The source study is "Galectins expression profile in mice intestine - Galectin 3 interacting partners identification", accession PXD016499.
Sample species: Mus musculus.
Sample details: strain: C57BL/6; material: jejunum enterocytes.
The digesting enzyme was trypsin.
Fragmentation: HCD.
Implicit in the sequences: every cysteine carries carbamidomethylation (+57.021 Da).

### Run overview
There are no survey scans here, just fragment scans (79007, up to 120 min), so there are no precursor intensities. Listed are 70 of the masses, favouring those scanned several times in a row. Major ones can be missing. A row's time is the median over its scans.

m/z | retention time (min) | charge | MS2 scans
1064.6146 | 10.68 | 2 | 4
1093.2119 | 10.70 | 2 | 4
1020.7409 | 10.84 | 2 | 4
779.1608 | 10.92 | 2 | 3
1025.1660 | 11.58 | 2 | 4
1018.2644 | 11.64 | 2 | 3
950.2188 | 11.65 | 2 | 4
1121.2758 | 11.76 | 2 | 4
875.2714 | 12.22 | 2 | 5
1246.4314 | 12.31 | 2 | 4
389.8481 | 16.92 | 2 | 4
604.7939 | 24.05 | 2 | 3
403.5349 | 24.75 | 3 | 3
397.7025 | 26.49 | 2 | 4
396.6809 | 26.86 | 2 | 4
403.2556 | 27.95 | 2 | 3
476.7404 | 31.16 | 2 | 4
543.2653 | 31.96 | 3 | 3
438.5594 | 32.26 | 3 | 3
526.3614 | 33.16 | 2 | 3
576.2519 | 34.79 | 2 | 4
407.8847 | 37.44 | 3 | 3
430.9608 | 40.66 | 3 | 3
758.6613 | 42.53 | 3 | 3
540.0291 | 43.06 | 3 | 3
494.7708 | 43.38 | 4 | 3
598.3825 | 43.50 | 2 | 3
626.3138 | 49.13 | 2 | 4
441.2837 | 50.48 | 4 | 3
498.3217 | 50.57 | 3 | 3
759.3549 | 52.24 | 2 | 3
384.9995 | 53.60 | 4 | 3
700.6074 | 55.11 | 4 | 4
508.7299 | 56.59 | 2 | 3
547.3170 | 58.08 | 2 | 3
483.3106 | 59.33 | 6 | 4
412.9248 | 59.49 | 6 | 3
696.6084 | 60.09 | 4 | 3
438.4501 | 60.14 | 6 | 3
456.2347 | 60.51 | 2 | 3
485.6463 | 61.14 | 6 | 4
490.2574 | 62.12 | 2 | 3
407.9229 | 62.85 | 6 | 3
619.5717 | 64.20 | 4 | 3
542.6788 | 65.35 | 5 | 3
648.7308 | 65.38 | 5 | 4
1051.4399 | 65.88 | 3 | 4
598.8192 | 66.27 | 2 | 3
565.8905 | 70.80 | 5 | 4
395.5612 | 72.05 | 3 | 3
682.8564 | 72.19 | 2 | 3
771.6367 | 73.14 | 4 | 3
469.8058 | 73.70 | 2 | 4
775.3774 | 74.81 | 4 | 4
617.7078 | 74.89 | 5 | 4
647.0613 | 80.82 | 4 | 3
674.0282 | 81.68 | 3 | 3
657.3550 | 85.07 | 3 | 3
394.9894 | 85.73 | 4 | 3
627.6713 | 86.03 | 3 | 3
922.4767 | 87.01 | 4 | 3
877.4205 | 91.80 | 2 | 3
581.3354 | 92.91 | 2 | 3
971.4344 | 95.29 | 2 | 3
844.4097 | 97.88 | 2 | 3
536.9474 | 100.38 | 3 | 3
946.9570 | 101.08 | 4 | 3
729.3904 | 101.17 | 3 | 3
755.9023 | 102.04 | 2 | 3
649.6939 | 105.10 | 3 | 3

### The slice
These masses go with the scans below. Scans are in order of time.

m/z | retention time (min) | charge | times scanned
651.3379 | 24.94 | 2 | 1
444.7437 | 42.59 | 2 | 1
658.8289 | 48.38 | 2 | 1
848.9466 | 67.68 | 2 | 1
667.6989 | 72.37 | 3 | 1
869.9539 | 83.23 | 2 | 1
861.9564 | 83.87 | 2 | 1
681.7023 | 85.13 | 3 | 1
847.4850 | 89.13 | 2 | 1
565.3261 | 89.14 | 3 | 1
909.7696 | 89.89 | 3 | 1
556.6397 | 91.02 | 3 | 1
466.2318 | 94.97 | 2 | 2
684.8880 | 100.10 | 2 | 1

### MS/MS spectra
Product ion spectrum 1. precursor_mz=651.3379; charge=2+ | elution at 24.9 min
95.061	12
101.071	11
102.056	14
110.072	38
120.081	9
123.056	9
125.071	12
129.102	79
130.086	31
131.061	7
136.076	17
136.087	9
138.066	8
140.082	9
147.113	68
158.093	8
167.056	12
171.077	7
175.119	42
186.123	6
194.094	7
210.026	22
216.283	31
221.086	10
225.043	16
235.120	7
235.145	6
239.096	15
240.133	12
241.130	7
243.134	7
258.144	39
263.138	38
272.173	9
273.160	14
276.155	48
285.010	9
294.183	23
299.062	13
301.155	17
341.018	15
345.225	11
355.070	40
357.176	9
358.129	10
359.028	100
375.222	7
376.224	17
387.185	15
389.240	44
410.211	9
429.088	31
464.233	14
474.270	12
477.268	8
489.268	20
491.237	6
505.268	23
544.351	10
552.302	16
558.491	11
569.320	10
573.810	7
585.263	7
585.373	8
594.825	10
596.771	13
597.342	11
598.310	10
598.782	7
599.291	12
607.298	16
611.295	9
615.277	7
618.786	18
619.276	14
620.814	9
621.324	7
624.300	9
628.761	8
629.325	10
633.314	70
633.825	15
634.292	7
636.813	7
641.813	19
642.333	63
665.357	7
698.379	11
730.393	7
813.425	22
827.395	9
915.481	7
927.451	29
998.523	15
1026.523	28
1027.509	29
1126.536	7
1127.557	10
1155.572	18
Potential peptides: {"TREPITDNVEK": "confident"}
Labelled peaks: 102.06 -> imm. E; 129.10 -> y1-18; 130.09 -> y1-17; 147.11 -> y1; 241.13 -> b2-17; 258.14 -> y2-18; 276.16 -> y2; 375.22 -> y3; 464.23 -> b8^2; 489.27 -> y4; 597.34 -> b5; 642.33 -> p-18^2; 698.38 -> b6; 813.43 -> b7; 915.48 -> y8; 927.45 -> b8; 998.52 -> a9; 1026.52 -> b9; 1027.51 -> y9-17; 1155.57 -> b10

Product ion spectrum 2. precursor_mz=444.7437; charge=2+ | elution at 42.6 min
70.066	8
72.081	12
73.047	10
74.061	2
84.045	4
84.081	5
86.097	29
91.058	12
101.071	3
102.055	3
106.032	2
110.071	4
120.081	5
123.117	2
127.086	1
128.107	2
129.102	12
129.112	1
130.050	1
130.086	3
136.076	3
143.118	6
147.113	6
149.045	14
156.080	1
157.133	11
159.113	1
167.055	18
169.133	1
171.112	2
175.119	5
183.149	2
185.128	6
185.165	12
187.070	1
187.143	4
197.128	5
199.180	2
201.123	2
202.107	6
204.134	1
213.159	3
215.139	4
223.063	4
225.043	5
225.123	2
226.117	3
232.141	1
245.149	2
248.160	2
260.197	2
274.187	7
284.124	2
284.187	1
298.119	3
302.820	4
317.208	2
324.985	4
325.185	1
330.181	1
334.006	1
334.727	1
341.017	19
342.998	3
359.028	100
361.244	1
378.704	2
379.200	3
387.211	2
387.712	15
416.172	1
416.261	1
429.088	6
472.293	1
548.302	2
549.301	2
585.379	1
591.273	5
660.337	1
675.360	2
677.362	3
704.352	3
Potential peptides: {"ALISDDVR": "probable"}
Labelled peaks: 72.08 -> imm. V; 86.10 -> imm. L/I; 129.11 -> imm. R; 157.13 -> a2; 175.12 -> y1; 185.13 -> b2; 274.19 -> y2; 591.27 -> y5; 704.35 -> y6

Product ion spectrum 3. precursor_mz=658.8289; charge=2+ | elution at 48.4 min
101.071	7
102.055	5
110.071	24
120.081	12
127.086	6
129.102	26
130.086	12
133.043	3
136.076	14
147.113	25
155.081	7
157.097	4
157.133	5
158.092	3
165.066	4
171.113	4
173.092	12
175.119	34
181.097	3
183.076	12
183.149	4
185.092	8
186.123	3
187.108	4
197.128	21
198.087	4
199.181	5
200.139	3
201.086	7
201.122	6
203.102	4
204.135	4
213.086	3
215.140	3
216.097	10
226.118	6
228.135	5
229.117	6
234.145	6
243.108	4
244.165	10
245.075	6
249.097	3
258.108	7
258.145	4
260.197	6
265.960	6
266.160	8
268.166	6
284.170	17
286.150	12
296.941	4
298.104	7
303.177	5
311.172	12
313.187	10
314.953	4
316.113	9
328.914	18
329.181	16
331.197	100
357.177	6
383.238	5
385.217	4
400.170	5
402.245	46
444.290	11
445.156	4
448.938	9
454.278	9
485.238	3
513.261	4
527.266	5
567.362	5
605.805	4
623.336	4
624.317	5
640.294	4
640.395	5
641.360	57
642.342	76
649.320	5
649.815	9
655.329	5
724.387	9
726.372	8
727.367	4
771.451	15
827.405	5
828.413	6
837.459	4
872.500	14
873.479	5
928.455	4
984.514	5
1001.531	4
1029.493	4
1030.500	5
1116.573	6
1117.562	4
Potential peptides: {"[Acetyl]-ASDETGFIAVHK": "likely"}
Labelled peaks: 102.06 -> imm. E; 110.07 -> imm. H; 120.08 -> imm. F; 129.10 -> y1-18; 130.09 -> y1-17; 147.11 -> y1; 173.09 -> a2; 183.08 -> b2-18; 201.09 -> b2; 266.16 -> y2-18; 284.17 -> y2; 298.10 -> b3-18; 316.11 -> b3; 383.24 -> y3; 445.16 -> b4; 454.28 -> y4; 567.36 -> y5; 649.82 -> p-18^2; 771.45 -> y7; 872.50 -> y8; 984.51 -> y9-17; 1001.53 -> y9; 1116.57 -> y10

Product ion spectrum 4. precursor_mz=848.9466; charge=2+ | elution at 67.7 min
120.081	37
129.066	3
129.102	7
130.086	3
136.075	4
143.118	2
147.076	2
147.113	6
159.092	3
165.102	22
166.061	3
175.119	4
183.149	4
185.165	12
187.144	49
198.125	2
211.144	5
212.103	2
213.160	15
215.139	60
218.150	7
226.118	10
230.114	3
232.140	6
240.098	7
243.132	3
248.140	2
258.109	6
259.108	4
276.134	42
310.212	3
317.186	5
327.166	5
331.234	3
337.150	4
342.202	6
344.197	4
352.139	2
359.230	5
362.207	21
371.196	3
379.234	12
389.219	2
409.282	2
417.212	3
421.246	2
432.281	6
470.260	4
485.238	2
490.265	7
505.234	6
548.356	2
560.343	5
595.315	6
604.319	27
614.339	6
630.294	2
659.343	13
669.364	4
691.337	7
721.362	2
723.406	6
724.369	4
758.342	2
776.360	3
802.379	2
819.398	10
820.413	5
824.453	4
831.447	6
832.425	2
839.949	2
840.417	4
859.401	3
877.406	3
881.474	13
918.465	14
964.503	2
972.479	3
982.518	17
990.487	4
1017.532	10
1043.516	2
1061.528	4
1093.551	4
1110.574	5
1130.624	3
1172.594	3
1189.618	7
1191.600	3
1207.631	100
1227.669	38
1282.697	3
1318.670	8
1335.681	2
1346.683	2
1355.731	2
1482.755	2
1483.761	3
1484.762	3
Potential peptides: {"TLFQPQTGTYQTLAK": "confident"}
Labelled peaks: 120.08 -> imm. F; 129.10 -> y1-18; 130.09 -> y1-17; 136.08 -> imm. Y; 147.11 -> y1; 187.14 -> a2; 198.13 -> int. QP-28; 212.10 -> int. QT-18; 215.14 -> b2; 218.15 -> y2; 226.12 -> int. QP; 230.11 -> int. QT; 248.14 -> int. FQ-28; 276.13 -> int. FQ; 327.17 -> int. PQT; 331.23 -> y3; 344.20 -> b3-18; 362.21 -> b3; 389.22 -> int. LFQ; 432.28 -> y4; 485.24 -> int. PQTGT; 490.27 -> b4; 560.34 -> y5; 595.32 -> y11-18^2; 604.32 -> y11^2; 659.34 -> y12-18^2; 723.41 -> y6; 824.45 -> y7; 839.95 -> p-18^2; 881.47 -> y8; 964.50 -> y9-18; 982.52 -> y9; 1093.55 -> y10-17; 1110.57 -> y10; 1189.62 -> y11-18; 1207.63 -> y11; 1318.67 -> y12-17; 1335.68 -> y12; 1482.76 -> y13; 1483.76 -> y13 13C; 1484.76 -> y13 13C2

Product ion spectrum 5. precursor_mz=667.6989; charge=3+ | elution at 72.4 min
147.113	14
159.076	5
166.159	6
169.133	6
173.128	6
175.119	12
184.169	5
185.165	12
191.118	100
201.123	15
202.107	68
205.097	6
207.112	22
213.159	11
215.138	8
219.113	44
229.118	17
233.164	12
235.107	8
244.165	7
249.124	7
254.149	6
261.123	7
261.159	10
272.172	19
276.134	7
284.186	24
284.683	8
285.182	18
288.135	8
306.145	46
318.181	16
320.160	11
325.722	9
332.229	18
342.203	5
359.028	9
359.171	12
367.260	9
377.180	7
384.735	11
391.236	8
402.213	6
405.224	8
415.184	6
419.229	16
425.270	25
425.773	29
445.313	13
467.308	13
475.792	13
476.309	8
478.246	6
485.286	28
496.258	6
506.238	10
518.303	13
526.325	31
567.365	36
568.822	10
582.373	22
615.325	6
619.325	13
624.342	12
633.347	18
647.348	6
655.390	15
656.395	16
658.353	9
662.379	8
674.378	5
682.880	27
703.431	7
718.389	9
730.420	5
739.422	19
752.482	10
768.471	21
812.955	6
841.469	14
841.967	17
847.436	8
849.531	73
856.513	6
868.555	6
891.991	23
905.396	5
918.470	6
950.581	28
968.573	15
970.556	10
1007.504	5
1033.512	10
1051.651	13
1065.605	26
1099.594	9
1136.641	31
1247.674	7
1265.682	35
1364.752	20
Potential peptides: {"AFTGFIVEADTPGIHIGKK": "confident"}
Labelled peaks: 147.11 -> y1; 159.08 -> int. TG; 185.17 -> int. IV-28; 191.12 -> a2; 201.12 -> int. VE-28; 205.10 -> int. GF; 213.16 -> int. IV; 219.11 -> b2; 229.12 -> int. VE; 233.16 -> int. FI-28; 249.12 -> int. FT; 261.16 -> int. FI; 288.14 -> int. FTG-18; 306.15 -> int. FTG; 318.18 -> int. GFI; 320.16 -> b3; 332.23 -> y3; 342.20 -> int. IVE; 359.17 -> b4-18; 377.18 -> b4; 405.22 -> int. PGIH; 415.18 -> int. VEAD; 419.23 -> int. TGFI; 425.27 -> y8^2; 445.31 -> y4; 475.79 -> y9^2; 506.24 -> b5-18; 568.82 -> y11^2; 582.37 -> y5; 619.33 -> b6-18; 624.34 -> y12-18^2; 633.35 -> y12^2; 682.88 -> y13^2; 718.39 -> b7-18; 730.42 -> y14-18^2; 739.42 -> y14^2; 752.48 -> y7; 812.96 -> y15^2; 841.47 -> y16^2; 841.97 -> y16^2 13C; 847.44 -> b8-18; 849.53 -> y8; 891.99 -> y17^2; 918.47 -> b9-18; 950.58 -> y9; 1065.61 -> y10; 1136.64 -> y11; 1247.67 -> y12-18; 1265.68 -> y12; 1364.75 -> y13

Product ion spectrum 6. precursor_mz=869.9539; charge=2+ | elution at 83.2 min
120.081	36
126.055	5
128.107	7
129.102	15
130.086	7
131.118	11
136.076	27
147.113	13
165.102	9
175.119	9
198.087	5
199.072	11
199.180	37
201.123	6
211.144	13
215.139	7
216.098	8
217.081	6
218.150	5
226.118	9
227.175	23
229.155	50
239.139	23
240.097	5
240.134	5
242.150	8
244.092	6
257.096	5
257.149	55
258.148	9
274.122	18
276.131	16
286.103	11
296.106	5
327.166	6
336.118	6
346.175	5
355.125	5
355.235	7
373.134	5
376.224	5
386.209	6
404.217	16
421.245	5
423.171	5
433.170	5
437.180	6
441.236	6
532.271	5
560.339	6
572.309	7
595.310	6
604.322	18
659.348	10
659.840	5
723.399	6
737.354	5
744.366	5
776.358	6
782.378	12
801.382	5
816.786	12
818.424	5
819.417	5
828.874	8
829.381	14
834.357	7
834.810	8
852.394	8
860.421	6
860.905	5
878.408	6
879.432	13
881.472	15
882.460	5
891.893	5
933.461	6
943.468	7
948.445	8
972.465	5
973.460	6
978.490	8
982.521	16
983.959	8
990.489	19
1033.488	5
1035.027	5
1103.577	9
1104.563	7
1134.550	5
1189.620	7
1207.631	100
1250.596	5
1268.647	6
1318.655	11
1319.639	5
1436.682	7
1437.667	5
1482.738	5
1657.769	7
Against scan 4, this peptide measures about 42.01 Da heavier. Shared peaks include scan 4's y1, y2, y5, y6, y8, y9, y11 and y11^2. Moved by the same mass: that scan's b2 to 257.15, b3 to 404.22, b4 to 532.27.
Potential peptides: {"[Acetyl]-TLFQPQTGTYQTLAK": "likely"}
Labelled peaks: 120.08 -> imm. F; 129.10 -> y1-18; 130.09 -> y1-17; 136.08 -> imm. Y; 147.11 -> y1; 201.12 -> y2-17; 215.14 -> int. TL; 218.15 -> y2; 226.12 -> int. QP; 229.16 -> a2; 239.14 -> b2-18; 257.15 -> b2; 276.13 -> int. FQ; 327.17 -> int. PQT; 376.22 -> a3; 386.21 -> b3-18; 404.22 -> b3; 441.24 -> y8^2; 532.27 -> b4; 560.34 -> y5; 595.31 -> y11-18^2; 604.32 -> y11^2; 659.35 -> y12-18^2; 659.84 -> y12-17^2; 723.40 -> y6; 881.47 -> y8; 982.52 -> y9; 1189.62 -> y11-18; 1207.63 -> y11; 1318.66 -> y12-17

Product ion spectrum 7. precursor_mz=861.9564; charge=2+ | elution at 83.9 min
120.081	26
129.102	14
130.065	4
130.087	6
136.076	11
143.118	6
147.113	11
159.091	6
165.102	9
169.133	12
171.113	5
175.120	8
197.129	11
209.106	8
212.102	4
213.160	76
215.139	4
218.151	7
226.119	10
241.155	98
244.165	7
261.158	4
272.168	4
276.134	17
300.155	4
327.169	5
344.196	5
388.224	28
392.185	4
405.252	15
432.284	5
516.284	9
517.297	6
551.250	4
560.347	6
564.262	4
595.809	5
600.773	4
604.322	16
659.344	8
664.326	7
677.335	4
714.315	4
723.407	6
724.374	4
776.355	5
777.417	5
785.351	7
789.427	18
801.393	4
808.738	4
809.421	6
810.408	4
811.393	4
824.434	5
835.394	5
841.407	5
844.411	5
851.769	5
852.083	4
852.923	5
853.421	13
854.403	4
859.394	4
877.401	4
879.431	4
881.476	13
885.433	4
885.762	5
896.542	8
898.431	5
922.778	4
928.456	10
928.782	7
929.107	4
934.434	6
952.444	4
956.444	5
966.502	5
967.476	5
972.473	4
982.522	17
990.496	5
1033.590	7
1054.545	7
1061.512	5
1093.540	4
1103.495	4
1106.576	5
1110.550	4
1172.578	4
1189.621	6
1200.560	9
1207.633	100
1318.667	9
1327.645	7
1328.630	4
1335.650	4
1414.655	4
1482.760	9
Compared with scan 4, this peptide measures about 26.02 Da heavier. Recurring here: scan 4's y4, y5, y6, y8, y9, y11, y11^2 and y13. Moved by the same mass: that scan's b2 to 241.16, b3 to 388.22, b4 to 516.28.
Potential peptides: {"[Delta:H(2)C(2)]-TLFQPQTGTYQTLAK": "probable"}
Labelled peaks: 120.08 -> imm. F; 129.10 -> y1-18; 130.09 -> y1-17; 136.08 -> imm. Y; 147.11 -> y1; 197.13 -> int. TL-18; 213.16 -> a2; 215.14 -> int. TL; 218.15 -> y2; 226.12 -> int. QP; 241.16 -> b2; 276.13 -> int. FQ; 327.17 -> int. PQT; 388.22 -> b3; 432.28 -> y4; 516.28 -> b4; 560.35 -> y5; 595.81 -> y11-17^2; 604.32 -> y11^2; 659.34 -> y12-18^2; 723.41 -> y6; 724.37 -> b6-17; 789.43 -> y14-18^2; 824.43 -> b7-18; 881.48 -> y8; 982.52 -> y9; 1189.62 -> y11-18; 1207.63 -> y11; 1318.67 -> y12-17; 1482.76 -> y13

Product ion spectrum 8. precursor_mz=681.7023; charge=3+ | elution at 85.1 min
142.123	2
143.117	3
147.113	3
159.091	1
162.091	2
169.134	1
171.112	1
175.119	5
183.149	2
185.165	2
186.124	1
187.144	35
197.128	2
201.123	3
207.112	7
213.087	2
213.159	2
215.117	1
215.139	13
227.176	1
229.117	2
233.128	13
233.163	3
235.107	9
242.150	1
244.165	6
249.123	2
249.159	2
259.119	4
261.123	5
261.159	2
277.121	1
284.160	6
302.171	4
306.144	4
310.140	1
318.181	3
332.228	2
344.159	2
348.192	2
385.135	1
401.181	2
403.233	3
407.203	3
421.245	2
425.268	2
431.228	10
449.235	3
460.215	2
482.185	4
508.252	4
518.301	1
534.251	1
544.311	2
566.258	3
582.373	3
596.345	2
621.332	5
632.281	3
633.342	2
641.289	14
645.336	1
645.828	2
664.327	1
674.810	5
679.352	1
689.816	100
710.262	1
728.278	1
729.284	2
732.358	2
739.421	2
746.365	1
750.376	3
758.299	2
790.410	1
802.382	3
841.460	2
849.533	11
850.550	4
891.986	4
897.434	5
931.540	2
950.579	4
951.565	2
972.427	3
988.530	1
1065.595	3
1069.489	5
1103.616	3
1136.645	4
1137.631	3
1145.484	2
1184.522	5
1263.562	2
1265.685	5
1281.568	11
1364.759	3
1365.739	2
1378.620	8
Relative to scan 5, the neutral mass is about 42.01 Da heavier. Recurring here: that scan's y10, y11, y12, y12^2, y13, y14^2, y16^2 and y17^2. Moved by the same mass: scan 5's b2 to 261.12.
Potential peptides: {"[Acetyl]-AFTGFIVEADTPGIHIGKK": "probable"}
Labelled peaks: 147.11 -> y1; 233.13 -> a2; 261.12 -> b2; 332.23 -> y3; 344.16 -> b3-18; 401.18 -> b4-18; 425.27 -> y8^2; 566.26 -> b5; 582.37 -> y5; 633.34 -> y12^2; 679.35 -> b6; 739.42 -> y14^2; 841.46 -> y16^2; 849.53 -> y8; 891.99 -> y17^2; 950.58 -> y9; 1065.60 -> y10; 1136.65 -> y11; 1265.69 -> y12; 1364.76 -> y13

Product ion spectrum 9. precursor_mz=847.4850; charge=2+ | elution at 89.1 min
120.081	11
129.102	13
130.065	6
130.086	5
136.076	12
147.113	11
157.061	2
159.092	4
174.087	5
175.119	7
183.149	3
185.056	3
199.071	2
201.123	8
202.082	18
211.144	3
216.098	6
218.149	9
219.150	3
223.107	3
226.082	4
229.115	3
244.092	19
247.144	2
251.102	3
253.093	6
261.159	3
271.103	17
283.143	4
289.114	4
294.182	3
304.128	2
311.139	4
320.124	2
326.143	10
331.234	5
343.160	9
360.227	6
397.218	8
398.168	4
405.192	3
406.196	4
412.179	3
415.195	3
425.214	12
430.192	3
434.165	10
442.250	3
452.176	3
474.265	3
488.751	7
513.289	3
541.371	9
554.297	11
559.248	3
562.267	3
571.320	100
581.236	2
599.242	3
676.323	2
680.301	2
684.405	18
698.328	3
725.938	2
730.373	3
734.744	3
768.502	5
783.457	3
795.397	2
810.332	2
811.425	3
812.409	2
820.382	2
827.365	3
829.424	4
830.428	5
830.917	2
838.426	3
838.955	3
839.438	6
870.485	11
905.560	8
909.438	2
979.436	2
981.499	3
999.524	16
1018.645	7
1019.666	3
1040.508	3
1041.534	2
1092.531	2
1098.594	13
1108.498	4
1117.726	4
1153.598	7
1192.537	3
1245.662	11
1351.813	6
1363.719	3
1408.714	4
Potential peptides: {"NEVSFVIHNLPIIAK": "confident"}
Labelled peaks: 120.08 -> imm. F; 129.10 -> y1-18; 130.09 -> y1-17; 147.11 -> y1; 201.12 -> y2-17; 216.10 -> a2; 218.15 -> y2; 226.08 -> b2-18; 244.09 -> b2; 331.23 -> y3; 343.16 -> b3; 360.23 -> int. FVI; 412.18 -> b4-18; 430.19 -> b4; 541.37 -> y5; 559.25 -> b5-18; 676.32 -> b6; 725.94 -> y13^2; 768.50 -> y7; 905.56 -> y8; 909.44 -> b8-17; 1018.65 -> y9; 1040.51 -> b9; 1117.73 -> y10; 1153.60 -> b10; 1351.81 -> y12; 1363.72 -> b12

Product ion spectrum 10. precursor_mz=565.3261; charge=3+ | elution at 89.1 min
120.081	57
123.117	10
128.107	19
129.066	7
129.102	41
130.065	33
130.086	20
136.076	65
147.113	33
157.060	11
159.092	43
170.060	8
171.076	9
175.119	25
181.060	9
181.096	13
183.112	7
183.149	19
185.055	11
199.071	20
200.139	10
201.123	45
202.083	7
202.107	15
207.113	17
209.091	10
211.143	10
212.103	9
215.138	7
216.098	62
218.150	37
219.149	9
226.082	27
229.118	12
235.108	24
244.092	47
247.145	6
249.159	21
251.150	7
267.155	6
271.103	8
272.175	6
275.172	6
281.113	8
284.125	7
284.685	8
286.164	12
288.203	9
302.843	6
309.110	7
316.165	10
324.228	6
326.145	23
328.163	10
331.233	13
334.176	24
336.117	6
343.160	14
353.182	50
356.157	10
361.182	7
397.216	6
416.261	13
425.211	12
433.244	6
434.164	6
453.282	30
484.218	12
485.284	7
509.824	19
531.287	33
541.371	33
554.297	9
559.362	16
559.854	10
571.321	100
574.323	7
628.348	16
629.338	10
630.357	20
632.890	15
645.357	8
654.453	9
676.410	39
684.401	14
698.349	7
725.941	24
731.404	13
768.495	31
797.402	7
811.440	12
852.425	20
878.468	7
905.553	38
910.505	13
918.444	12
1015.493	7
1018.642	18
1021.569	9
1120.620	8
Same neutral mass as scan 9, at another charge and at about the same time. Recurring here: that scan's y1, y2, y3, y5, y7, y8, y9 and y13^2.
Potential peptides: {"NEVSFVIHNLPIIAK": "confident"}
Labelled peaks: 120.08 -> imm. F; 129.10 -> y1-18; 130.09 -> y1-17; 147.11 -> y1; 200.14 -> y2-18; 201.12 -> y2-17; 216.10 -> a2; 218.15 -> y2; 226.08 -> b2-18; 244.09 -> b2; 316.17 -> int. VSF-18; 324.23 -> int. LPI; 331.23 -> y3; 334.18 -> int. VSF; 343.16 -> b3; 433.24 -> int. VSFV; 453.28 -> y8^2; 509.82 -> y9^2; 541.37 -> y5; 559.36 -> y10^2; 632.89 -> y11^2; 654.45 -> y6; 676.41 -> y12^2; 725.94 -> y13^2; 768.50 -> y7; 905.55 -> y8; 1018.64 -> y9

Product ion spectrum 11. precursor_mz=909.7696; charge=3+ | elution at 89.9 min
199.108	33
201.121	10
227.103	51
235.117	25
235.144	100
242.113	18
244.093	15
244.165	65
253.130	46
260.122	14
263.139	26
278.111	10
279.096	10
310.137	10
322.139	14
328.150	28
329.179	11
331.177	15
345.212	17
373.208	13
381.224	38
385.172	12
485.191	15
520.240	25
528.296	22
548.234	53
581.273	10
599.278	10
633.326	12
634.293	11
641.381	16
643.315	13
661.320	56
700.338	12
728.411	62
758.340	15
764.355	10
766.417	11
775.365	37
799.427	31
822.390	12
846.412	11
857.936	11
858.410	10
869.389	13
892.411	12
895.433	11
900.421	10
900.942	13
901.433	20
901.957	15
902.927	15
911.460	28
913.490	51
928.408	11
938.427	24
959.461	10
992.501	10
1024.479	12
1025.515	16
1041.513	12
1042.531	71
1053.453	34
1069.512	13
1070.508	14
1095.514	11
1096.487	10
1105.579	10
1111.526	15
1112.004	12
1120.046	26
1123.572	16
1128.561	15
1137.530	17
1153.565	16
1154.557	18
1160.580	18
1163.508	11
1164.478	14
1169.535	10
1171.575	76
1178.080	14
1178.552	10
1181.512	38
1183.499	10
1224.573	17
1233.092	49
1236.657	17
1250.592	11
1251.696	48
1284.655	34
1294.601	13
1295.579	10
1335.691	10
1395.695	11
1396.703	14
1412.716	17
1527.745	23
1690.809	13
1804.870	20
Potential peptides: {"VYPETGYINYDQLEENASLFHPK": "confident"}
Labelled peaks: 235.14 -> a2; 244.17 -> y2; 263.14 -> b2; 322.14 -> int. TGY; 328.15 -> int. PET; 381.22 -> y3; 385.17 -> int. PETG; 520.24 -> int. YDQL; 528.30 -> y4; 548.23 -> int. PETGY; 641.38 -> y5; 661.32 -> int. PETGYI; 728.41 -> y6; 822.39 -> y21^3; 902.93 -> y15^2; 913.49 -> y8; 959.46 -> y16^2; 1025.52 -> y9-17; 1042.53 -> y9; 1069.51 -> y18^2; 1111.53 -> y19-17^2; 1120.05 -> y19^2; 1153.57 -> y10-18; 1154.56 -> y10-17; 1171.58 -> y10; 1224.57 -> y21-17^2; 1233.09 -> y21^2; 1284.66 -> y11; 1395.70 -> y12-17; 1396.70 -> y12-17 13C; 1412.72 -> y12; 1527.75 -> y13; 1690.81 -> y14; 1804.87 -> y15

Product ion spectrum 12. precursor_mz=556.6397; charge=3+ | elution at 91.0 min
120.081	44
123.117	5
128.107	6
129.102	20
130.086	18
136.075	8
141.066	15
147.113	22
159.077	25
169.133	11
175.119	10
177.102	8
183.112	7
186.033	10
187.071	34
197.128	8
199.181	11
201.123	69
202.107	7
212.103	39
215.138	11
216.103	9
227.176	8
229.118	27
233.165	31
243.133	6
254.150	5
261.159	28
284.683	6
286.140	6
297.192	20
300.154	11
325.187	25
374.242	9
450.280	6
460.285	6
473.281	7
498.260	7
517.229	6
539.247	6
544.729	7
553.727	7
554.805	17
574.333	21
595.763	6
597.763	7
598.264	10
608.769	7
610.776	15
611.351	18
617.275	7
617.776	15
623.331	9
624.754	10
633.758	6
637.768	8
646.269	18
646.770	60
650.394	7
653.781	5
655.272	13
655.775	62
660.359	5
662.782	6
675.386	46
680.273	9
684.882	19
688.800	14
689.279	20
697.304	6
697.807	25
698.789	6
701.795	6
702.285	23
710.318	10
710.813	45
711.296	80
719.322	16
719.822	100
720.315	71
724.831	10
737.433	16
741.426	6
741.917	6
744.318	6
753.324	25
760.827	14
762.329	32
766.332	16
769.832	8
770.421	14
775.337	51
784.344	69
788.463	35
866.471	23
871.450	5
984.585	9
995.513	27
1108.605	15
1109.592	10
Potential peptides: {"GELFLLEESSIFRK": "confident"}
Labelled peaks: 120.08 -> imm. F; 129.10 -> y1-18; 130.09 -> y1-17; 147.11 -> y1; 159.08 -> a2; 187.07 -> b2; 300.15 -> b3; 450.28 -> y3; 498.26 -> y8^2; 554.81 -> y9^2; 611.35 -> y10^2; 650.39 -> y5; 684.88 -> y11^2; 737.43 -> y6; 741.43 -> y12^2; 866.47 -> y7; 995.51 -> y8; 1108.61 -> y9

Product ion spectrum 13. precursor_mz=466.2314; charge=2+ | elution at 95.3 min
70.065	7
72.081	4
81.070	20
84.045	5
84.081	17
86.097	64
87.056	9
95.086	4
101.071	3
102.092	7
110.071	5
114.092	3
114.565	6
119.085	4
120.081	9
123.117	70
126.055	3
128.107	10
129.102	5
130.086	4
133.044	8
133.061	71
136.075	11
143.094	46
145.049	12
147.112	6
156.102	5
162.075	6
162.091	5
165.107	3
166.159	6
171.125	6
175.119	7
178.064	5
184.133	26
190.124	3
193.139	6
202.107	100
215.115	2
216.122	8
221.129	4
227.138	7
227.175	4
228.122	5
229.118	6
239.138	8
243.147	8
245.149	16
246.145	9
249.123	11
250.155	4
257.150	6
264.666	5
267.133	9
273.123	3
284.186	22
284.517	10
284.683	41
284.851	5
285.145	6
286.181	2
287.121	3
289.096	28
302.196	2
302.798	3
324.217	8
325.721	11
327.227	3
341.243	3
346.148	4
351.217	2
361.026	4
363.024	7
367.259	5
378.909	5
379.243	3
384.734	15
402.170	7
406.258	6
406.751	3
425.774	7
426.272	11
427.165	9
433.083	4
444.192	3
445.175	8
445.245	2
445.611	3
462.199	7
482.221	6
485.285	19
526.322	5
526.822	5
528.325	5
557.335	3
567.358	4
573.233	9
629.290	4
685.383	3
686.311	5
Potential peptides: {"[Acetyl]-EICQLLN": "probable"}
Labelled peaks: 84.05 -> imm. E-18; 86.10 -> imm. L/I; 87.06 -> imm. N; 101.07 -> imm. Q; 133.04 -> imm. C(cam); 133.06 -> y1; 229.12 -> y2-17; 246.15 -> y2; 257.15 -> a2; 267.13 -> b2-18; 285.15 -> b2; 427.17 -> b3-18; 445.18 -> b3; 573.23 -> b4; 686.31 -> b5

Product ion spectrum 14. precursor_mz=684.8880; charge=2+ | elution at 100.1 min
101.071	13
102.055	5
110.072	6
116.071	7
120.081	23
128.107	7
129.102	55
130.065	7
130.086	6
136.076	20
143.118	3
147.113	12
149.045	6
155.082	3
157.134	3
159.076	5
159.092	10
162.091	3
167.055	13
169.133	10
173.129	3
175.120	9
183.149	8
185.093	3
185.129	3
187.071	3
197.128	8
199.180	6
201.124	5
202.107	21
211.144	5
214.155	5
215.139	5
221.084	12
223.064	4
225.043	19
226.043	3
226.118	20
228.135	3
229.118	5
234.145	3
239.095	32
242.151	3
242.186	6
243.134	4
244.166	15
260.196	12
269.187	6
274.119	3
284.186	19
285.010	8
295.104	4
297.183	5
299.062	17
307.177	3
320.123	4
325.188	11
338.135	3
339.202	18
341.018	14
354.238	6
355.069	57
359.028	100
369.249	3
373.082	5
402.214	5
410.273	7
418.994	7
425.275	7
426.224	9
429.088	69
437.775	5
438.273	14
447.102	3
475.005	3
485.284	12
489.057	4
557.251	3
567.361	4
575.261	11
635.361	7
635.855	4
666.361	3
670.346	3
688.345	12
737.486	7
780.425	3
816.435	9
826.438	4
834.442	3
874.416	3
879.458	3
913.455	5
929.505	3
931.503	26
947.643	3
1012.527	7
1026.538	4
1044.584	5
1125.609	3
Potential peptides: {"VPQLPGFSWIKP": "confident"}
Labelled peaks: 101.07 -> imm. Q; 116.07 -> y1; 120.08 -> imm. F; 159.09 -> imm. W; 169.13 -> a2; 197.13 -> b2; 244.17 -> y2; 307.18 -> b3-18; 325.19 -> b3; 438.27 -> b4; 635.36 -> y11^2; 816.44 -> y7-18; 826.44 -> b8; 834.44 -> y7; 931.50 -> y8; 1012.53 -> b9; 1044.58 -> y9; 1125.61 -> b10

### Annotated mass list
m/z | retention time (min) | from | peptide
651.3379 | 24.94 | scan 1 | TREPITDNVEK
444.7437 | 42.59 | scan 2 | ALISDDVR
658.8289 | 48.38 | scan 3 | [Acetyl]-ASDETGFIAVHK (uncertain)
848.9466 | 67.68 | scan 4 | TLFQPQTGTYQTLAK
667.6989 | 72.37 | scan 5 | AFTGFIVEADTPGIHIGKK
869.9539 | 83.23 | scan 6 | [Acetyl]-TLFQPQTGTYQTLAK (uncertain)
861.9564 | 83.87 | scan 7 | [Delta:H(2)C(2)]-TLFQPQTGTYQTLAK
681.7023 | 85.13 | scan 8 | [Acetyl]-AFTGFIVEADTPGIHIGKK
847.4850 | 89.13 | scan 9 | NEVSFVIHNLPIIAK
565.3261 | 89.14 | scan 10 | NEVSFVIHNLPIIAK
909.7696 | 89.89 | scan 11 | VYPETGYINYDQLEENASLFHPK
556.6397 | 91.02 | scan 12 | GELFLLEESSIFRK
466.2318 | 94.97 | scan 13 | [Acetyl]-EICQLLN
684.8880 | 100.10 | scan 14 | VPQLPGFSWIKP